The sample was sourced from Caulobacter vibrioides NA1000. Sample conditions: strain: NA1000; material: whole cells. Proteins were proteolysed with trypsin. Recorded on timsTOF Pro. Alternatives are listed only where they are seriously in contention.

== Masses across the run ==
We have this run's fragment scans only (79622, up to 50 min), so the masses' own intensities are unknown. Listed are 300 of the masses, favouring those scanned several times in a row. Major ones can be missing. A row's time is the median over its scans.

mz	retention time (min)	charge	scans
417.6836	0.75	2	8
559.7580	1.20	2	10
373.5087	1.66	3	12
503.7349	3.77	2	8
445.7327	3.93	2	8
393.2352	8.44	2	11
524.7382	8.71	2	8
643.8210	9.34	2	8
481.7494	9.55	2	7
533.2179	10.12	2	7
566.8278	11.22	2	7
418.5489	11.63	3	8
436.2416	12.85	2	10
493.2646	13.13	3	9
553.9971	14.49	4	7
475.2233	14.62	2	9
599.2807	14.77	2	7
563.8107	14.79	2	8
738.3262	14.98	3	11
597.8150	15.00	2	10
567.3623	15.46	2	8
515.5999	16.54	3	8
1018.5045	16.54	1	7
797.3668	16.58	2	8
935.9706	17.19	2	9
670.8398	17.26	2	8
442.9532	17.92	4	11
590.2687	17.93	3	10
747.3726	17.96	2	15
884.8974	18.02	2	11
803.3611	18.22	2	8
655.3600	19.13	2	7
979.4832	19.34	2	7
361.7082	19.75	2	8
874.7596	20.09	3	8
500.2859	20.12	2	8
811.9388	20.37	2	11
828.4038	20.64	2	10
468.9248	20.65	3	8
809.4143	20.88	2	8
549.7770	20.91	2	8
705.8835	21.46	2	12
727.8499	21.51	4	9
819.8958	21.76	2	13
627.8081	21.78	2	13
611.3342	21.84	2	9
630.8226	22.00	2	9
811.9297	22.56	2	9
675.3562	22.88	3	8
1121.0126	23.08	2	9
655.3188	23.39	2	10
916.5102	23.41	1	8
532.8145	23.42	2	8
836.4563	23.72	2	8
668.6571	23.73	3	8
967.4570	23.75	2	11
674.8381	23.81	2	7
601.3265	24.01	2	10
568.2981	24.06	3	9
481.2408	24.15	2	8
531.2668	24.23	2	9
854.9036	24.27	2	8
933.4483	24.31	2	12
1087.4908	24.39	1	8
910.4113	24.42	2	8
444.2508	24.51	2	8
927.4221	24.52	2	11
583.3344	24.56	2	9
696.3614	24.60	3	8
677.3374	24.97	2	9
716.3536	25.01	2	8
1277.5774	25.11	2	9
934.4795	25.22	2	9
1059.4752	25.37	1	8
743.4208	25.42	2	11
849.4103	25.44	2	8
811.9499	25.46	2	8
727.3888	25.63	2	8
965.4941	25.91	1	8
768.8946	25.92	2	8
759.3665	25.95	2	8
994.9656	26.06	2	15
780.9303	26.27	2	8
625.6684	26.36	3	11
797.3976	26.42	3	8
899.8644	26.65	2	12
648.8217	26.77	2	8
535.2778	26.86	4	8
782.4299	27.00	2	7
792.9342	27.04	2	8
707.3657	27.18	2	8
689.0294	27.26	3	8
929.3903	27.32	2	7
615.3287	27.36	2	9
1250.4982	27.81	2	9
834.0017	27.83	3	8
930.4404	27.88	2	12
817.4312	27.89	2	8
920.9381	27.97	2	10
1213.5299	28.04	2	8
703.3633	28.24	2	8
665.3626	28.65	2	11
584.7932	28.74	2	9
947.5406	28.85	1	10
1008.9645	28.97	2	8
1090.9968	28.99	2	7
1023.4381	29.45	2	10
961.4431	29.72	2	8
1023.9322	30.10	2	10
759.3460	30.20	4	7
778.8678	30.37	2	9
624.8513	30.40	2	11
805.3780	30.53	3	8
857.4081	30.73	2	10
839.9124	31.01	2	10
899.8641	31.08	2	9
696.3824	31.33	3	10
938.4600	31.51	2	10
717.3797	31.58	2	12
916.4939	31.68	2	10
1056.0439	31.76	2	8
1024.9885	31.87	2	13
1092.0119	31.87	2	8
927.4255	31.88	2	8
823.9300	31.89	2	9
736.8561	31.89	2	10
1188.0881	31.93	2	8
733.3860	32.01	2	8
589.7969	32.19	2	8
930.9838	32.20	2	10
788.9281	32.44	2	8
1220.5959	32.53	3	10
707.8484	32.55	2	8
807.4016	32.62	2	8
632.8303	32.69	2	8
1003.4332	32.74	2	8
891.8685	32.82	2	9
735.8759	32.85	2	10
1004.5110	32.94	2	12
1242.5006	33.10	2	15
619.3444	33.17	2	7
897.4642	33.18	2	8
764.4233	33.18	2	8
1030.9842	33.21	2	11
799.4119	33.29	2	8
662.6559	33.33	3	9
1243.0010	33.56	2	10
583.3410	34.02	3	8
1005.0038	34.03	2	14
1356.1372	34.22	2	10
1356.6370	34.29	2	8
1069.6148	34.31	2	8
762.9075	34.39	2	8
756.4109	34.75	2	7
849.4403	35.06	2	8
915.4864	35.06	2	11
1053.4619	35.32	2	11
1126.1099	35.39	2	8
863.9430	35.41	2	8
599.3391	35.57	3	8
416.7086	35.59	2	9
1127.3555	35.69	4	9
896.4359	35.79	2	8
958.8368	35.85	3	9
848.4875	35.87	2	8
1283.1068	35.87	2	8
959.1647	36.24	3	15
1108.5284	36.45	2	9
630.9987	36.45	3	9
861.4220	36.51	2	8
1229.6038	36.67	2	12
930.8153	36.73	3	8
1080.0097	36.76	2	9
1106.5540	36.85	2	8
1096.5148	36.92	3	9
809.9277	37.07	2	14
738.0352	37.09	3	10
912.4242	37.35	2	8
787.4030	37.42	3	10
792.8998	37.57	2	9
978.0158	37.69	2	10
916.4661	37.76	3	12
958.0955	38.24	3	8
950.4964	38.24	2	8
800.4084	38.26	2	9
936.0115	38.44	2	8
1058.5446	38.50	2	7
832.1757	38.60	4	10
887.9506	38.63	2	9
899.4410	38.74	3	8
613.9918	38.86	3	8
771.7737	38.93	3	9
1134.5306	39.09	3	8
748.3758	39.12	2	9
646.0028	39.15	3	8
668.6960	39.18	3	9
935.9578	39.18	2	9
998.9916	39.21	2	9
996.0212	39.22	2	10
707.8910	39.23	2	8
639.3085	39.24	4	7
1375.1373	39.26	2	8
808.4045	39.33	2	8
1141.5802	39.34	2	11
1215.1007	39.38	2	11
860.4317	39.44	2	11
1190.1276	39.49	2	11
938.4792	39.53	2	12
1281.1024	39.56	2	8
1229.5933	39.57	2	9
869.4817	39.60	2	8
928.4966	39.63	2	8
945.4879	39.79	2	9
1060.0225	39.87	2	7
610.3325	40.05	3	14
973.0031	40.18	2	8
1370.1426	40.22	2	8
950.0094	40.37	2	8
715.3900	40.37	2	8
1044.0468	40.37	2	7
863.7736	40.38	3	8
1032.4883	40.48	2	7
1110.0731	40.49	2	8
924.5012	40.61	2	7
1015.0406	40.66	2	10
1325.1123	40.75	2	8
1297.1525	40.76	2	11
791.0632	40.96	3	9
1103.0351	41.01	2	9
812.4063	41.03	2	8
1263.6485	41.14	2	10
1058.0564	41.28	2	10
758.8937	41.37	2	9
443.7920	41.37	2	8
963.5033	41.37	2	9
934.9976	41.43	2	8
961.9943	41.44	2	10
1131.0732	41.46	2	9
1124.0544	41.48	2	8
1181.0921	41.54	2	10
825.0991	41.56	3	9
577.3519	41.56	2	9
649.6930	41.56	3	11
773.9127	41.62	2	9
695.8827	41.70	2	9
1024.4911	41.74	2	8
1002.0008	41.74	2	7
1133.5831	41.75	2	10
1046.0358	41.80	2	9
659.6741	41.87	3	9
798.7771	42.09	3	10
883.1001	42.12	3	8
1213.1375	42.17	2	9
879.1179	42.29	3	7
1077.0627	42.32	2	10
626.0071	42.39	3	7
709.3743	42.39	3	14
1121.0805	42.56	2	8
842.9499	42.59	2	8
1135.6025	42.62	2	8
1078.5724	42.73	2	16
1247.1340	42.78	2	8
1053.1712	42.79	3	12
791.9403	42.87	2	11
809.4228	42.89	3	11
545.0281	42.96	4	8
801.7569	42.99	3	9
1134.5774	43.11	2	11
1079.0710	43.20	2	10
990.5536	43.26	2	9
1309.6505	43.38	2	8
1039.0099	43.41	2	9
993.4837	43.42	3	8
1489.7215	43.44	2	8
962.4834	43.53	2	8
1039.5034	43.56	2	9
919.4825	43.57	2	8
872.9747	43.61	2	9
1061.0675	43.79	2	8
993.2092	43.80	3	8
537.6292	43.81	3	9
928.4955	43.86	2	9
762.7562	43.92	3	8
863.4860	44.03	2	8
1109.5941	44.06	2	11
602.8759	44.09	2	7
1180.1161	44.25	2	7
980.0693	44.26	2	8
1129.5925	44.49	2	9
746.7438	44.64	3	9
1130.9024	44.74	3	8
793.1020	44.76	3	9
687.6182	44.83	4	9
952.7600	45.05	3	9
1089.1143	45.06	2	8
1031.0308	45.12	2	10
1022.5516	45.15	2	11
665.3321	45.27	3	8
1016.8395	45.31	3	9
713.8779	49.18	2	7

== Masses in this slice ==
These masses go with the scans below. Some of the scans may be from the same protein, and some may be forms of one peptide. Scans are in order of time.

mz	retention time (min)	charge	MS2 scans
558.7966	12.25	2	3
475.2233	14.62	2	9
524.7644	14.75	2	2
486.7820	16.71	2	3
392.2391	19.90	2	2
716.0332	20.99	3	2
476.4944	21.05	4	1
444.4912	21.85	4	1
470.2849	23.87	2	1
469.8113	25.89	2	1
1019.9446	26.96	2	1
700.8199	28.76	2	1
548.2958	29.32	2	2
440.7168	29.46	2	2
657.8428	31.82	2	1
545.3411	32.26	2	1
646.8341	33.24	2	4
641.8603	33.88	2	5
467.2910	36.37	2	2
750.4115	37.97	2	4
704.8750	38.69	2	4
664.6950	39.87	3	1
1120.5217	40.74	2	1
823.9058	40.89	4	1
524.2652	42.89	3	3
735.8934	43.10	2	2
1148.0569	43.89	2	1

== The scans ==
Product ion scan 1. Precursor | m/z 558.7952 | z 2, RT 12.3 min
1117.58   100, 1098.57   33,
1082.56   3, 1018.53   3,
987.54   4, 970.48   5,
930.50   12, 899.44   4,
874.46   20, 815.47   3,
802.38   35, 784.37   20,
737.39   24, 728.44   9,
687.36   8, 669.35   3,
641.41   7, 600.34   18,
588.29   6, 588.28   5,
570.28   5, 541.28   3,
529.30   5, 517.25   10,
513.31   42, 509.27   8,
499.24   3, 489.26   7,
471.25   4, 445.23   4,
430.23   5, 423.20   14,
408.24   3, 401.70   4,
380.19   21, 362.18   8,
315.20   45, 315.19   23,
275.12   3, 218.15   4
Peak identities: y(2) = 218.15, internal HH = 275.12, y(3) = 315.20, b(3)-H2O = 362.18, b(3) = 380.19, b(7)++ = 401.70, internal HAVD = 423.20, y(4) = 430.23, internal HHAV = 445.23, a(4) = 489.26, b(4)-H2O = 499.24, b(4) = 517.25, y(5) = 529.30, b(5)-H2O = 570.28, b(5) = 588.29, y(6) = 600.34, b(6)-H2O = 669.35, b(6) = 687.36, y(7) = 737.39, b(7)-H2O = 784.37, b(7) = 802.38, y(8) = 874.46, b(8) = 899.44, b(9) = 970.48, y(9) = 987.54
Proposed sequence: EIHHAVDPAK
Est. probability: 0.99
Further peaks fit a co-eluting peptide: TSDSSKPLAGR/2 at m/z 559.79, with y(5) = 513.31, y(6) = 641.41, y(7) = 728.44, y(8) = 815.47, y(9) = 930.50

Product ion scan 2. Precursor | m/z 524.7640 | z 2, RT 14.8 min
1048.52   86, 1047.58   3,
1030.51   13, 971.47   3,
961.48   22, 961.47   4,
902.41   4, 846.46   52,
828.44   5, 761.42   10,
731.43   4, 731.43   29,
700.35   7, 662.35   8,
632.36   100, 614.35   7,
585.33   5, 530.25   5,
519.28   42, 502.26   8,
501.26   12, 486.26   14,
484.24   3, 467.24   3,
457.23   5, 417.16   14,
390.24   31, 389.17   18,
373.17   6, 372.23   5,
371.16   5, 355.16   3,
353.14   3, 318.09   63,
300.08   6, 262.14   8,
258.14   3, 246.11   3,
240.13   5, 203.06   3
Peak identities: b(2) = 203.06, internal EK-H2O = 240.13, internal EK = 258.14, y(2) = 262.14, b(3)-H2O = 300.08, b(3) = 318.09, internal EKD-H2O = 355.16, y(3)-H2O = 372.23, internal EKD = 373.17, a(4) = 389.17, y(3) = 390.24, b(4) = 417.16, internal DVLE = 457.23, internal LEKD = 486.26, y(4)-H2O = 501.26, y(4) = 519.28, b(5) = 530.25, y(5)-H2O = 614.35, y(5) = 632.36, y(6) = 731.43, y(7)-H2O = 828.44, y(7) = 846.46, b(8) = 902.41, y(8) = 961.48, p = 1048.52
Proposed sequence: SDDVLEKDK
Est. probability: 0.99

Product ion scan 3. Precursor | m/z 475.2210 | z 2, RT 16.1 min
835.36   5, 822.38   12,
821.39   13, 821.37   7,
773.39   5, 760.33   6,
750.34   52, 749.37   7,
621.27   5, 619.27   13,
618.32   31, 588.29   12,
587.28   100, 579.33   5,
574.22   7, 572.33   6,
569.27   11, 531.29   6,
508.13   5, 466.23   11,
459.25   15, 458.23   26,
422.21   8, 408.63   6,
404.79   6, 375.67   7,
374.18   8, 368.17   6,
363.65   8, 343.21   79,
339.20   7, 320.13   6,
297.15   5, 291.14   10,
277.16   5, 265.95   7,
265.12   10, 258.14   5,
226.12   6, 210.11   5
Peak identities: y(3) = 343.21, y(6)++ = 375.67, y(4) = 458.23, y(5)-H2O = 569.27, y(5) = 587.28, y(6) = 750.34, y(7) = 821.39
Proposed sequence: GAAYEDPAR
Est. probability: 0.99

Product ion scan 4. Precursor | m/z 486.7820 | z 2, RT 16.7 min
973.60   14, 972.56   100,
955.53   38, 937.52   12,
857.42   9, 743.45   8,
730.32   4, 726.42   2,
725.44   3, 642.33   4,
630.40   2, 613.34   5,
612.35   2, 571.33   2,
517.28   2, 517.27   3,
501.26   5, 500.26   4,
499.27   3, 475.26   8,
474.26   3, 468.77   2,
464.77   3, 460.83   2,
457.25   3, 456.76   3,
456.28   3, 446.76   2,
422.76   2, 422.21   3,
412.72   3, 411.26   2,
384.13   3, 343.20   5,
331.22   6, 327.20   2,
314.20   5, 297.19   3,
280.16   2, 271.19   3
Peak identities: y(2)-NH3 = 314.20, y(2) = 331.22, b(3) = 343.20, y(7)++ = 422.76, b(4) = 456.28, y(4)-H2O = 499.27, y(4)-NH3 = 500.26, y(4) = 517.28, y(5)-H2O = 612.35, y(5)-NH3 = 613.34, b(6) = 642.33, y(6)-H2O = 725.44, y(6)-NH3 = 726.42, y(6) = 743.45, p = 972.56
Proposed sequence: QTLIADRR
Est. probability: 0.99

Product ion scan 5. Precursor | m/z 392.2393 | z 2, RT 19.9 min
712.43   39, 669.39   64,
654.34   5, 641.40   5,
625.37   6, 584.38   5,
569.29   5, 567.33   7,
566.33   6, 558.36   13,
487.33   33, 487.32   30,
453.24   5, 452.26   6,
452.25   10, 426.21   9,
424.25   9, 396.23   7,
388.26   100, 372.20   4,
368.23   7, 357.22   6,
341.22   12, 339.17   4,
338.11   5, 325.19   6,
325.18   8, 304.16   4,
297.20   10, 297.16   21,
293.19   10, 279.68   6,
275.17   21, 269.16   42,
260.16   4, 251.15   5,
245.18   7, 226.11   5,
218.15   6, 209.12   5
Peak identities: y(2) = 218.15, b(3) = 226.11, a(4) = 269.16, y(3) = 275.17, y(6)++ = 279.68, b(4) = 297.16, internal AT(-h2o)AV = 325.19, internal AVLG = 341.22, a(5) = 368.23, y(4) = 388.26, b(5) = 396.23, y(5) = 487.32, y(6) = 558.36, b(7) = 566.33, y(7) = 641.40, y(8) = 712.43
Proposed sequence: AAT(-h2o)AVLGAK
Est. probability: 0.90

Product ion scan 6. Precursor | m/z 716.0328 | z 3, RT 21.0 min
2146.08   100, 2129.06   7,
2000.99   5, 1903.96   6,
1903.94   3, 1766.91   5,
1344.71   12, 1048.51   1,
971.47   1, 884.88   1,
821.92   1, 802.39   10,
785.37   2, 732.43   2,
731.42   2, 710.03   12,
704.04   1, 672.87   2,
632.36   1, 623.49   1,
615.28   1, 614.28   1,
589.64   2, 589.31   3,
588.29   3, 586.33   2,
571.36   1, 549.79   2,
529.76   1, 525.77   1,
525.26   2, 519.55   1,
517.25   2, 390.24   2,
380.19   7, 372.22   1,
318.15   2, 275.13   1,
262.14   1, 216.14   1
Relative to scan 1, this peptide measures about 1029.50 Da heavier. Recurring here: that scan's b(3), b(4), b(5) and b(7). Moved by the same mass: that scan's y(3) to 1344.71 (y(12) here), y(7) to 1766.91 (y(16) here), y(8) to 1903.96 (y(17) here).
Peak identities: y(2) = 262.14, y(3)-H2O = 372.22, b(3) = 380.19, y(3) = 390.24, b(4) = 517.25, b(10)++ = 549.79, b(5) = 588.29, y(16)+++ = 589.64, internal PAKSDD = 614.28, y(5) = 632.36, p-H2O+++ = 710.03, y(6) = 731.42, b(7) = 802.39, y(9) = 1048.51, y(12) = 1344.71, y(16) = 1766.91, y(17) = 1903.96, p = 2146.08
Proposed sequence: EIHHAVDPAKSDDVLEKDK
Est. probability: 0.99

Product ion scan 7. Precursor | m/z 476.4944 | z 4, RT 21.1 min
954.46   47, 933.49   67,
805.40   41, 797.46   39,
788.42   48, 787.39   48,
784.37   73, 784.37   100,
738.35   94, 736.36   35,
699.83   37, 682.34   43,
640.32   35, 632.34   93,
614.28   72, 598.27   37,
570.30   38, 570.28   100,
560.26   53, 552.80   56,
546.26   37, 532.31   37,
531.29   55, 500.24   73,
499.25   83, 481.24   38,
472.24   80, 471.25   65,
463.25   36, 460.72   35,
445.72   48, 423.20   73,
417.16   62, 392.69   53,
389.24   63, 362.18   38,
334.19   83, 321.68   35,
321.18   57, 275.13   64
Peak identities: b(3)-H2O = 362.18, y(3) = 389.24, b(7)-H2O++ = 392.69, internal SDDV = 417.16, internal HAVD = 423.20, p-NH3++++ = 472.24, b(4)-H2O = 499.25, b(5)-H2O = 570.28, internal PAKSDD = 614.28, b(13)-NH3++ = 699.83, b(7)-H2O = 784.37, y(7)-H2O = 787.39, y(7) = 805.40, y(8) = 933.49
Proposed sequence: EIHHAVDPAKSDDVLEK
Est. probability: 0.60
Not ruled out: none of these (0.40)

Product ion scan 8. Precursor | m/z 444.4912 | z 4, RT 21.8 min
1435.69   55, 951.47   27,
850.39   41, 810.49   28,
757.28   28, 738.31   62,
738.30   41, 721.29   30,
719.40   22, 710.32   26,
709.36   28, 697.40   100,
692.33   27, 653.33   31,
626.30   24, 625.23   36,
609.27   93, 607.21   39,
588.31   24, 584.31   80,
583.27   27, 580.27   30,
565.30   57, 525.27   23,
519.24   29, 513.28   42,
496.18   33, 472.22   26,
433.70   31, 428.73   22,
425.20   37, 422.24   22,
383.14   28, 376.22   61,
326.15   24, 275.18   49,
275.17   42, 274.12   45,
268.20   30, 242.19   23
Peak identities: y(3) = 275.17, y(4) = 376.22, internal ENDH = 496.18, y(5) = 513.28, y(6) = 584.31, y(12)++ = 653.33, y(7) = 697.40, y(8) = 810.49
Proposed sequence: VKLENDHEIIAHTAGK
Est. probability: 0.90

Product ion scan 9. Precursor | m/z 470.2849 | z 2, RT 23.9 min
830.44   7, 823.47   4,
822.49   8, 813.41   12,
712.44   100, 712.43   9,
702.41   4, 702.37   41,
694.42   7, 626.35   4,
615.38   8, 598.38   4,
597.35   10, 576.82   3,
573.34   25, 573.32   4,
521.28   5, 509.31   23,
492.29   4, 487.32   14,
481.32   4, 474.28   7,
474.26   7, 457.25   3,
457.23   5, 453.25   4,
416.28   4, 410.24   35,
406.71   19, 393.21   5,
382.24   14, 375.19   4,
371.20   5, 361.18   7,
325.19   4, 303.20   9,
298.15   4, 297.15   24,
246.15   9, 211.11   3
Peak identities: b(2)-NH3 = 211.11, internal PQA = 297.15, y(3) = 303.20, b(3) = 325.19, internal PQAL = 410.24, y(4) = 416.28, b(4) = 453.25, y(5) = 487.32, internal PQALV = 509.31, y(6) = 615.38, y(7) = 712.44, y(8)-NH3 = 823.47
Proposed sequence: VQPQALVGK
Est. probability: 0.99

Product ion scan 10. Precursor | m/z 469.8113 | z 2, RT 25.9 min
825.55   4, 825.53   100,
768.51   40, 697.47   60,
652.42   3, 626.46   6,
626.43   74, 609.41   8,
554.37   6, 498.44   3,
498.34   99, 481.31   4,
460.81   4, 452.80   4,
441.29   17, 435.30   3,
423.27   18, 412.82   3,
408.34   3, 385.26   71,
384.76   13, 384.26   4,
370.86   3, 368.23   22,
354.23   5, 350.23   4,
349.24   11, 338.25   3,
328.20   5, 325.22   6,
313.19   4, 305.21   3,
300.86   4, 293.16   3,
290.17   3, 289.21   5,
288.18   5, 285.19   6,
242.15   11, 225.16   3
Peak identities: b(3) = 242.15, y(5)-NH3++ = 305.21, b(4) = 313.19, internal GAAK = 328.20, y(6)++ = 349.24, y(3)-NH3 = 368.23, y(7)++ = 384.76, y(3) = 385.26, b(5)-H2O = 423.27, b(5) = 441.29, p-H2O++ = 460.81, y(4)-NH3 = 481.31, y(4) = 498.34, b(6) = 554.37, y(5)-NH3 = 609.41, y(5) = 626.43, y(6) = 697.47, y(7) = 768.51, y(8) = 825.53
Proposed sequence: LGAAKLPIR
Est. probability: 0.99

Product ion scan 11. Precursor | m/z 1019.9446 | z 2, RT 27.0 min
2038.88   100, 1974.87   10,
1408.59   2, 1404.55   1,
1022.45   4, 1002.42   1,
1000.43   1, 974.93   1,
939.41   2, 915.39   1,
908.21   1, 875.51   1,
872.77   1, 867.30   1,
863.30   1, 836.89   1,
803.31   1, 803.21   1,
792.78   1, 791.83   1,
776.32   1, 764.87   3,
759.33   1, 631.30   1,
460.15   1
Peak identities: b(5) = 631.30, b(8) = 1002.42, b(12)-H2O = 1404.55, y(12) = 1408.59, p = 2038.88
Proposed sequence: PLLM(ox)C(cam)PNC(cam)DASM(ox)QSVQR
Est. probability: 0.60
Not ruled out: none of these (0.40)

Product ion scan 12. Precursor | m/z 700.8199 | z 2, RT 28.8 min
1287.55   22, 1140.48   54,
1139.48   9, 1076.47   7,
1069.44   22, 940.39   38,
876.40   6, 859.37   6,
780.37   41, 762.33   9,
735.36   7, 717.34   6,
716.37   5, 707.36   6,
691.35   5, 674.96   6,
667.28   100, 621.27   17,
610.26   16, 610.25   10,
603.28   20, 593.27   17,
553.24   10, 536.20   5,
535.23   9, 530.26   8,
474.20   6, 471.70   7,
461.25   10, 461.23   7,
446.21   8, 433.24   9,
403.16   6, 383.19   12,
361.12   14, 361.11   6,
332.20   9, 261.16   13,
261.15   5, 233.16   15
Peak identities: a(2) = 233.16, b(2) = 261.16, b(3) = 332.20, internal AEC(cam) = 361.12, internal EC(cam)L = 403.16, a(4) = 433.24, b(4) = 461.23, internal AEC(cam)L = 474.20, y(10)++ = 535.23, y(5) = 553.24, a(5) = 593.27, y(7)-CH4SO = 603.28, y(6) = 610.26, b(5) = 621.27, y(7) = 667.28, y(8)-CH4SO = 716.37, y(8) = 780.37, y(9)-CH4SO = 876.40, y(9) = 940.39, y(10) = 1069.44, y(11)-CH4SO = 1076.47, b(11) = 1139.48, y(11) = 1140.48, y(12) = 1287.55
Proposed sequence: IFAEC(cam)LGGGM(ox)SSR
Est. probability: 0.99

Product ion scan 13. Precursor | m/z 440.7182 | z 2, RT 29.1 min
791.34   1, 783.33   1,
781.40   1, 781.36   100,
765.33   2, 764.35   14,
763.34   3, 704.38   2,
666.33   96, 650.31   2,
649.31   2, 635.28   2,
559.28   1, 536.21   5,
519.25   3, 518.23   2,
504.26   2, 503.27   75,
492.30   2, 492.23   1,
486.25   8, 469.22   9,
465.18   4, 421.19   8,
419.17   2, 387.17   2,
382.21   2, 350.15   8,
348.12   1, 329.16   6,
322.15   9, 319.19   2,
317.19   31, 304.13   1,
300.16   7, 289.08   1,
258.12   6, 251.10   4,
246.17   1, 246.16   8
Peak identities: y(2) = 246.16, internal WA = 258.12, y(3)-NH3 = 300.16, y(3) = 317.19, internal YW-CO = 322.15, internal WAA = 329.16, internal YW = 350.15, internal YWA = 421.19, internal DYW = 465.18, y(4)-NH3 = 486.25, y(4) = 503.27, internal DYWA = 536.21, b(5) = 635.28, y(5)-NH3 = 649.31, y(5) = 666.33, y(6) = 781.36
Proposed sequence: VDYWAAR
Est. probability: 0.99

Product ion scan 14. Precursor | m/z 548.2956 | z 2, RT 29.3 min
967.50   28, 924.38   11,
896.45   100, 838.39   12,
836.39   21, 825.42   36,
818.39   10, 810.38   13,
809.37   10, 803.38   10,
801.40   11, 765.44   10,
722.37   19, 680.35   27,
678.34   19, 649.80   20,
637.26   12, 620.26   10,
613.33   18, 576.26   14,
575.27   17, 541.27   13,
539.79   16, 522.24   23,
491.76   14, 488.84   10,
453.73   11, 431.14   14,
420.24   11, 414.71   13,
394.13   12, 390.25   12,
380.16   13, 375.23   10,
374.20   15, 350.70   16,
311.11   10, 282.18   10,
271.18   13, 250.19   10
Peak identities: b(3) = 271.18, y(3) = 375.23, internal FTM = 380.16, p-NH3++ = 539.79, y(6) = 678.34, b(8)-H2O = 818.39, y(7) = 825.42, b(8) = 836.39, y(8) = 896.45, y(9) = 967.50
Proposed sequence: KAAFTMADLK
Est. probability: 0.99

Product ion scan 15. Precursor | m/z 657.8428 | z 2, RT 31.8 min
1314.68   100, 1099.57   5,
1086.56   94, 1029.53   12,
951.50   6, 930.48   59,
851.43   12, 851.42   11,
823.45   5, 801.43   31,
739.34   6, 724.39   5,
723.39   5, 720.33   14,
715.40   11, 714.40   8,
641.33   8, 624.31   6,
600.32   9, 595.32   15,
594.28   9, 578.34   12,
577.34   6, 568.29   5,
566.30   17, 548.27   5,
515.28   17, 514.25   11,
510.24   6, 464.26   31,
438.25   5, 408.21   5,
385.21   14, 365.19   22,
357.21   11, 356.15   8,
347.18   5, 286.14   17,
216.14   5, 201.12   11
Peak identities: a(2) = 201.12, y(2)-H2O = 216.14, b(3) = 286.14, y(3)-H2O = 347.18, a(4) = 357.21, y(3) = 365.19, b(4) = 385.21, y(4) = 464.26, b(5) = 514.25, y(9)++ = 515.28, y(5) = 577.34, y(11)++ = 600.32, y(6) = 714.40, b(7)-H2O = 720.33, y(7) = 801.43, b(8) = 851.42, y(8) = 930.48, y(9) = 1029.53, y(10) = 1086.56, p = 1314.68
Proposed sequence: DLGVESHLVMSK
Est. probability: 0.99

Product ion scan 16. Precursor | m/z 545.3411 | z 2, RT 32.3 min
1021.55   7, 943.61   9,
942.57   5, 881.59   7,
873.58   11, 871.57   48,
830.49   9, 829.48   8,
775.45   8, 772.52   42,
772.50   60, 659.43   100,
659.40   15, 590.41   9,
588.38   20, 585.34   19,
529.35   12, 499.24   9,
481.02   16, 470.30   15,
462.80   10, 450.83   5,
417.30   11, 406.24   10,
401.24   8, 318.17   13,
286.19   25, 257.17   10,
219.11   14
Peak identities: b(2) = 219.11, y(2)-NH3 = 286.19, y(9)-H2O++ = 462.80, b(6)-H2O = 585.34, y(5) = 588.38, y(6) = 659.43, y(7) = 772.50, y(8) = 871.57
Proposed sequence: FAVIATALKR
Est. probability: 0.90

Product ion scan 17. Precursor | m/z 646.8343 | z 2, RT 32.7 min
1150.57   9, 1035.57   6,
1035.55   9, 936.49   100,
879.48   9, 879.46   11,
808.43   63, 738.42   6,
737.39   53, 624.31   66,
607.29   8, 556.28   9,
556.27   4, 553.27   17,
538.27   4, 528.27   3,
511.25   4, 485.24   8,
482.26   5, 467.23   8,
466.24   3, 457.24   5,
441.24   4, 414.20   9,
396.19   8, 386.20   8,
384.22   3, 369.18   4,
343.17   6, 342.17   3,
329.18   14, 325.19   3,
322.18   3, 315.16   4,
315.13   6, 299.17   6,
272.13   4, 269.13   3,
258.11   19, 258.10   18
Peak identities: b(3) = 258.10, internal VGAA = 299.17, y(2) = 322.18, internal IASG = 329.18, a(5) = 386.20, b(5)-H2O = 396.19, b(5) = 414.20, a(6) = 457.24, y(4) = 466.24, b(6)-H2O = 467.23, b(6) = 485.24, a(7) = 528.27, b(7)-H2O = 538.27, y(5) = 553.27, b(7) = 556.27, y(6)-NH3 = 607.29, y(6) = 624.31, y(7) = 737.39, y(8) = 808.43, y(9) = 879.46, y(10) = 936.49, y(11) = 1035.55, y(12) = 1150.57
Proposed sequence: AADVGAAIASGSFR
Est. probability: 0.99

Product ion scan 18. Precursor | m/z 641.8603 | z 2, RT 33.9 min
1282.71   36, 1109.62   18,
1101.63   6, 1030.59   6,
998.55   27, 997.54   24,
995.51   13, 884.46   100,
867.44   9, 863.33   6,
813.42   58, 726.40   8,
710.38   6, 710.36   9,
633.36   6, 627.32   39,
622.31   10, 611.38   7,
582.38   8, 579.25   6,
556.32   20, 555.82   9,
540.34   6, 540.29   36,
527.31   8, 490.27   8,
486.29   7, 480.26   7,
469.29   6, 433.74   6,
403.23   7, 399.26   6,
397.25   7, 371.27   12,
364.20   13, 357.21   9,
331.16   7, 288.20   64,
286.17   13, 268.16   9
Peak identities: b(3)-H2O = 268.16, b(3) = 286.17, y(2) = 288.20, a(4) = 371.27, b(4) = 399.26, y(3) = 403.23, y(9)-H2O++ = 490.27, y(4) = 540.29, y(10)++ = 555.82, y(5) = 627.32, y(6) = 726.40, y(7) = 813.42, y(8)-NH3 = 867.44, y(8) = 884.46, b(10) = 995.51, y(9) = 997.54, y(9) 13C = 998.55, p = 1282.71
Proposed sequence: TALLASVSHDLR
Est. probability: 0.99

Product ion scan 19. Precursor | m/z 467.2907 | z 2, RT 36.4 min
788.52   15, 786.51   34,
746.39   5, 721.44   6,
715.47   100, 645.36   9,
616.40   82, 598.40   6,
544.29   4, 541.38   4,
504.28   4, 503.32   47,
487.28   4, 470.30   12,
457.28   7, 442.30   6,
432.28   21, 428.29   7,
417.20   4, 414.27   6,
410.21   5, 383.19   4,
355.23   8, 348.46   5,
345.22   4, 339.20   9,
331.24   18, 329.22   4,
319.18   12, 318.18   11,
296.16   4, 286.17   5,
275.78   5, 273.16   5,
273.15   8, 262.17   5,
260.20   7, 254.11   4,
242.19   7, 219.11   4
Against scan 16, this peptide measures about 156.10 Da lighter. Shared peaks include that scan's b(2). Moved by the same mass: that scan's y(5) to 432.28 (y(4) here), y(6) to 503.32 (y(5) here), y(7) to 616.40 (y(6) here), y(8) to 715.47 (y(7) here).
Peak identities: b(2) = 219.11, y(2)-H2O = 242.19, y(2) = 260.20, b(3) = 318.18, y(3) = 331.24, internal AVIA = 355.23, y(4)-H2O = 414.27, y(4) = 432.28, y(5) = 503.32, y(6)-H2O = 598.40, y(6) = 616.40, y(7) = 715.47, y(8) = 786.51
Proposed sequence: FAVIATALK
Est. probability: 0.99

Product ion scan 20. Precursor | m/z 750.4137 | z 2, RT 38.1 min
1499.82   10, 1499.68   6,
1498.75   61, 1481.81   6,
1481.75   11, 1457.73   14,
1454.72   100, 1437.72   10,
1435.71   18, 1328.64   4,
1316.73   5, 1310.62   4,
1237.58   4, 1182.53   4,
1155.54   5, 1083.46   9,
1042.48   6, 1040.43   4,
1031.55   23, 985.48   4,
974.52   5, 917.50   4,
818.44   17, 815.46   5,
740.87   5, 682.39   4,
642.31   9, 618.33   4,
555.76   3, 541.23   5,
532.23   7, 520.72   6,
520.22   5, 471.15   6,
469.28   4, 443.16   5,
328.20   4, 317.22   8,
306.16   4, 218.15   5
Peak identities: b(6) = 469.28, y(5) = 618.33, b(9) = 682.39, y(7) = 818.44, y(8) = 917.50, y(9) = 974.52, y(10) = 1031.55, p = 1499.82
Proposed sequence: ALGGGLGGVSLDNTLR
Est. probability: 0.90

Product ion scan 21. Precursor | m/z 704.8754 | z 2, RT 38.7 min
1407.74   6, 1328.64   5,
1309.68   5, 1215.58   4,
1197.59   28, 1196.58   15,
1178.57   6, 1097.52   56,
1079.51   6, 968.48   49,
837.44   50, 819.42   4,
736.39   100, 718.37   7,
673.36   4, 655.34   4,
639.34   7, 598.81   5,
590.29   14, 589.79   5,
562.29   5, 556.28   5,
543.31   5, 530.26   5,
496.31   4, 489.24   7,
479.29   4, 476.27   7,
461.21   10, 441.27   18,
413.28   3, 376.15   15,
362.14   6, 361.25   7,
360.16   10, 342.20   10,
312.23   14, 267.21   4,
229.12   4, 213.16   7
Peak identities: b(2) = 213.16, internal VE = 229.12, b(3) = 312.23, internal LVE = 342.20, internal VEM = 360.16, y(3) = 361.25, internal EMT = 362.14, internal PYD = 376.15, a(4) = 413.28, b(4) = 441.27, internal VEMT = 461.21, y(4) = 476.27, internal PYDL = 489.24, y(10)-H2O++ = 589.79, y(10)-NH3++ = 590.29, y(5) = 639.34, y(11)++ = 655.34, b(6) = 673.36, y(6)-H2O = 718.37, y(6) = 736.39, y(7)-H2O = 819.42, y(7) = 837.44, y(8) = 968.48, y(9)-H2O = 1079.51, y(9) = 1097.52, y(10)-H2O = 1178.57, y(10) = 1196.58, y(11) = 1309.68
Proposed sequence: VLVEMTPYDLTK
Est. probability: 0.99

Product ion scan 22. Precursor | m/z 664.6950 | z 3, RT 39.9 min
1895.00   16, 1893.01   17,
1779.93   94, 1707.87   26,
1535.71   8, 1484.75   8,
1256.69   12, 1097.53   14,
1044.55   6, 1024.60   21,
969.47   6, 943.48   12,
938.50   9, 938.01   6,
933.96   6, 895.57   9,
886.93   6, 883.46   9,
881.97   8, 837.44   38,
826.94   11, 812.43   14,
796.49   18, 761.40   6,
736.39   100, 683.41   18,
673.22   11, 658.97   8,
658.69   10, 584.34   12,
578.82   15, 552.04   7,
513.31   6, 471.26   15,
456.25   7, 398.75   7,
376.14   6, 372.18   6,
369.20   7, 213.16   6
Compared with scan 21, this peptide measures about 583.33 Da heavier. The peaks in common include scan 21's b(2), y(6), y(7) and y(9). Shifted by that mass: scan 21's b(3) to 895.57 (b(9) here), b(4) to 1024.60 (b(10) here), b(6) to 1256.69 (b(12) here), y(10) to 1779.93 (y(16) here), y(11) to 1893.01 (y(17) here).
Peak identities: b(2) = 213.16, b(8)++ = 398.75, b(5) = 456.25, b(6) = 584.34, p-H2O+++ = 658.69, b(7) = 683.41, y(6) = 736.39, b(8) = 796.49, y(7) = 837.44, y(16)-NH3++ = 881.97, b(9) = 895.57, y(17)-H2O++ = 938.01, y(17)-NH3++ = 938.50, b(10) = 1024.60, y(9) = 1097.53, b(12) = 1256.69, y(16) = 1779.93, y(17) = 1893.01
Proposed sequence: VLAGDKVLVEMTPYDLTK
Est. probability: 0.99

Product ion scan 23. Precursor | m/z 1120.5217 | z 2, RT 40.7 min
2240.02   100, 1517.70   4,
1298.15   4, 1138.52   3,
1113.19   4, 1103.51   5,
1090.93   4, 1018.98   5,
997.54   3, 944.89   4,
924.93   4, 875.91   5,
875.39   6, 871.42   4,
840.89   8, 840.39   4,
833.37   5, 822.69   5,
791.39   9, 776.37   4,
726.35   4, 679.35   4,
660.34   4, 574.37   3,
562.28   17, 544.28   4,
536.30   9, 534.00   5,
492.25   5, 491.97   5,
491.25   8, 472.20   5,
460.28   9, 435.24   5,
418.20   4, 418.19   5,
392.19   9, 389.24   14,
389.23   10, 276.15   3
Peak identities: -
Proposed sequence: no confident match

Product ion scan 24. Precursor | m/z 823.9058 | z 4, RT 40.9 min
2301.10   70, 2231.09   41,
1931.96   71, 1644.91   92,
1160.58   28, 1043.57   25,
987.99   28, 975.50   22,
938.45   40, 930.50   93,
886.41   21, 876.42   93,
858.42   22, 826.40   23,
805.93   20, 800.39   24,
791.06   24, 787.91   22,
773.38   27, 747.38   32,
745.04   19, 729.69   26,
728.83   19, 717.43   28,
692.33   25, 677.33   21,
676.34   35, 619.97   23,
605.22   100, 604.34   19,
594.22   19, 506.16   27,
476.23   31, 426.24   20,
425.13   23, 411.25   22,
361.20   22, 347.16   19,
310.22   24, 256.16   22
Peak identities: y(2) = 361.20, y(3) = 476.23, y(5) = 676.34, y(6) = 747.38, b(23)+++ = 773.38, y(7)-H2O = 858.42, y(7) = 876.42, b(18)++ = 938.45, y(8) = 975.50, b(19)++ = 987.99, b(11) = 1160.58, b(22) = 2231.09, b(23)-NH3 = 2301.10
Proposed sequence: ASWGDHPVGRPILGSDETVNAASVEALSDWR
Est. probability: 0.90

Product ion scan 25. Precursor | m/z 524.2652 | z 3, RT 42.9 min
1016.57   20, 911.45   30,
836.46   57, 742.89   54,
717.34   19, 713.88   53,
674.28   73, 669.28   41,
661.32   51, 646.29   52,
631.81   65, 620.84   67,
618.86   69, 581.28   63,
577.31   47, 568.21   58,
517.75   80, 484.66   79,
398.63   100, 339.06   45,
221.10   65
Peak identities: y(9)++ = 577.31, y(10)++ = 620.84, y(11)++ = 713.88, y(8) = 1016.57
Proposed sequence: SGWSHLLEHMVFK
Est. probability: 0.90

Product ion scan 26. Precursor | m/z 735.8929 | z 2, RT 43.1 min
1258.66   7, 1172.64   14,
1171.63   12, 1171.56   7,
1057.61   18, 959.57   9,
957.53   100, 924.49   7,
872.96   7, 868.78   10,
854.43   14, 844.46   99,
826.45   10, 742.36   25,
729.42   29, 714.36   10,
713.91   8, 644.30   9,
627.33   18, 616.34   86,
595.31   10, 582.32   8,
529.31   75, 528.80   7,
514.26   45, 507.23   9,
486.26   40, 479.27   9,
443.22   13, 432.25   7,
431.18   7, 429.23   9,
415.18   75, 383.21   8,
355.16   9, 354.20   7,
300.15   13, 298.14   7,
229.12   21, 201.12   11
Peak identities: a(2) = 201.12, b(2) = 229.12, b(3) = 300.15, b(4) = 415.18, internal LDLS = 429.23, y(4) = 432.25, y(9)++ = 479.27, a(5) = 486.26, b(5) = 514.26, y(10)++ = 528.80, y(5) = 529.31, y(6) = 616.34, b(6) = 627.33, y(7) = 729.42, b(7) = 742.36, y(8)-H2O = 826.45, y(8) = 844.46, y(9) = 957.53, y(11) = 1171.63, y(11) 13C = 1172.64
Proposed sequence: DIADVLDLSPGTVR
Est. probability: 0.99

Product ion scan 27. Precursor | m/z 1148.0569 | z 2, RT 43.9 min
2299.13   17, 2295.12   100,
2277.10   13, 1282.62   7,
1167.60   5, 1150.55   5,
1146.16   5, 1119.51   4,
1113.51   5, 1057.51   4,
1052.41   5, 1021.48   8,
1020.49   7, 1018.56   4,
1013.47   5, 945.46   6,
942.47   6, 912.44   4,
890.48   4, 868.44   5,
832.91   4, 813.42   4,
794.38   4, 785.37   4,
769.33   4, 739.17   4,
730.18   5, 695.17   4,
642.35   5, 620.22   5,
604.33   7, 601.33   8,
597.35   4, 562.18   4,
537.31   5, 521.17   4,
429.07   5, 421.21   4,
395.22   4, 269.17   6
Peak identities: y(5) = 601.33, y(7) = 813.42, y(8) = 942.47, y(9) = 1013.47, y(18)++ = 1020.49, b(11) = 1167.60, b(12) = 1282.62, p = 2295.12
Proposed sequence: AIAPELSEAVWDAEPDPLTDR
Est. probability: 0.90

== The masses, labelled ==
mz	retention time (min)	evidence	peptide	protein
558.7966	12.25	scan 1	EIHHAVDPAK	Integral membrane protein (A0A0H3C4C4)
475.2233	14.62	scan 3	GAAYEDPAR	Zinc protease (A0A0H3CBS2)
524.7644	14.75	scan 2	SDDVLEKDK	Integral membrane protein (A0A0H3C4C4)
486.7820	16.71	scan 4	QTLIADRR	Acyl-CoA thioesterase II (A0A0H3C8E4)
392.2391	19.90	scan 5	AAT(-h2o)AVLGAK	Zinc protease (A0A0H3CBS2)
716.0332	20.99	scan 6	EIHHAVDPAKSDDVLEKDK	Integral membrane protein (A0A0H3C4C4)
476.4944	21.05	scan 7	EIHHAVDPAKSDDVLEK (uncertain)	Integral membrane protein (A0A0H3C4C4), if the peptide is right
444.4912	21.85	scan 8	VKLENDHEIIAHTAGK	infA
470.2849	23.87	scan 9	VQPQALVGK	Thiol:disulfide interchange protein tlpA (A0A0H3CED5)
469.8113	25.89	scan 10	LGAAKLPIR	rplP
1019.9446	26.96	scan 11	PLLM(ox)C(cam)PNC(cam)DASM(ox)QSVQR (uncertain)	Zn finger TFIIB-family transcription factor (A0A0H3CCI4), if the peptide is right
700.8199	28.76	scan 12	IFAEC(cam)LGGGM(ox)SSR	Zinc protease (A0A0H3CBS2)
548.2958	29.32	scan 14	KAAFTMADLK	opgH
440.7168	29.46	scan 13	VDYWAAR	rplP
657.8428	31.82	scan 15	DLGVESHLVMSK	ubiX
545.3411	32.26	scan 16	FAVIATALKR	Sphingosine kinase/diacylglycerol kinase-related protein (A0A0H3C600)
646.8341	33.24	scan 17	AADVGAAIASGSFR	ubiX
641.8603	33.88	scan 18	TALLASVSHDLR	histidine kinase (A0A0H3CDR0)
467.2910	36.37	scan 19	FAVIATALK	Sphingosine kinase/diacylglycerol kinase-related protein (A0A0H3C600)
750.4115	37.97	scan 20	ALGGGLGGVSLDNTLR	Acyl-CoA thioesterase II (A0A0H3C8E4)
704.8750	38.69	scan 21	VLVEMTPYDLTK	infA
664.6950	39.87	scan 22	VLAGDKVLVEMTPYDLTK	infA
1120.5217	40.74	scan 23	no label	-
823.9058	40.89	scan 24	ASWGDHPVGRPILGSDETVNAASVEALSDWR	Zinc protease (A0A0H3CBS2)
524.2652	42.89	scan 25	SGWSHLLEHMVFK	Zinc protease (A0A0H3CBS2)
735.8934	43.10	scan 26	DIADVLDLSPGTVR	Two-component response regulator (A0A0H3C6S3)
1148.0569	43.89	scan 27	AIAPELSEAVWDAEPDPLTDR	Two-component response regulator (A0A0H3C6S3)

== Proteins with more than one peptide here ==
- Scans 1, 2 and 6: 3 peptides of Integral membrane protein (CCNA_00352, A0A0H3C4C4). These scans cover residues 121-139 of its 265 residues. Scan 7 may belong here too.
- Scans 3, 5, 12, 24 and 25: 5 peptides of Zinc protease (CCNA_03509, A0A0H3CBS2). These scans cover residues 34-55, 146-176, 258-270 and 398-406 of its 423 residues.
- Scans 4 and 20: 2 peptides of Acyl-CoA thioesterase II (CCNA_01877, A0A0H3C8E4). These scans cover residues 30-37 and 217-232 of its 286 residues.
- Scans 8, 21 and 22: 3 peptides of Translation initiation factor IF-1 (infA, Q9A5V4). These scans cover residues 24-39 and 47-64 of its 72 residues.
- Scans 10 and 13: 2 peptides of Large ribosomal subunit protein uL16 (rplP, B8H4E1). These scans cover residues 90-96 and 120-128 of its 143 residues.
- Scans 15 and 17: 2 peptides of Flavin prenyltransferase UbiX (ubiX, A0A0H3CD02). These scans cover residues 35-46 and 73-86 of its 205 residues.
- Scans 16 and 19: 2 peptides of Sphingosine kinase/diacylglycerol kinase-related protein (CCNA_01218, A0A0H3C600). These scans cover residues 232-241 of its 330 residues.
- Scans 26 and 27: 2 peptides of Two-component response regulator (CCNA_01208, A0A0H3C6S3). These scans cover residues 124-144 and 160-173 of its 201 residues.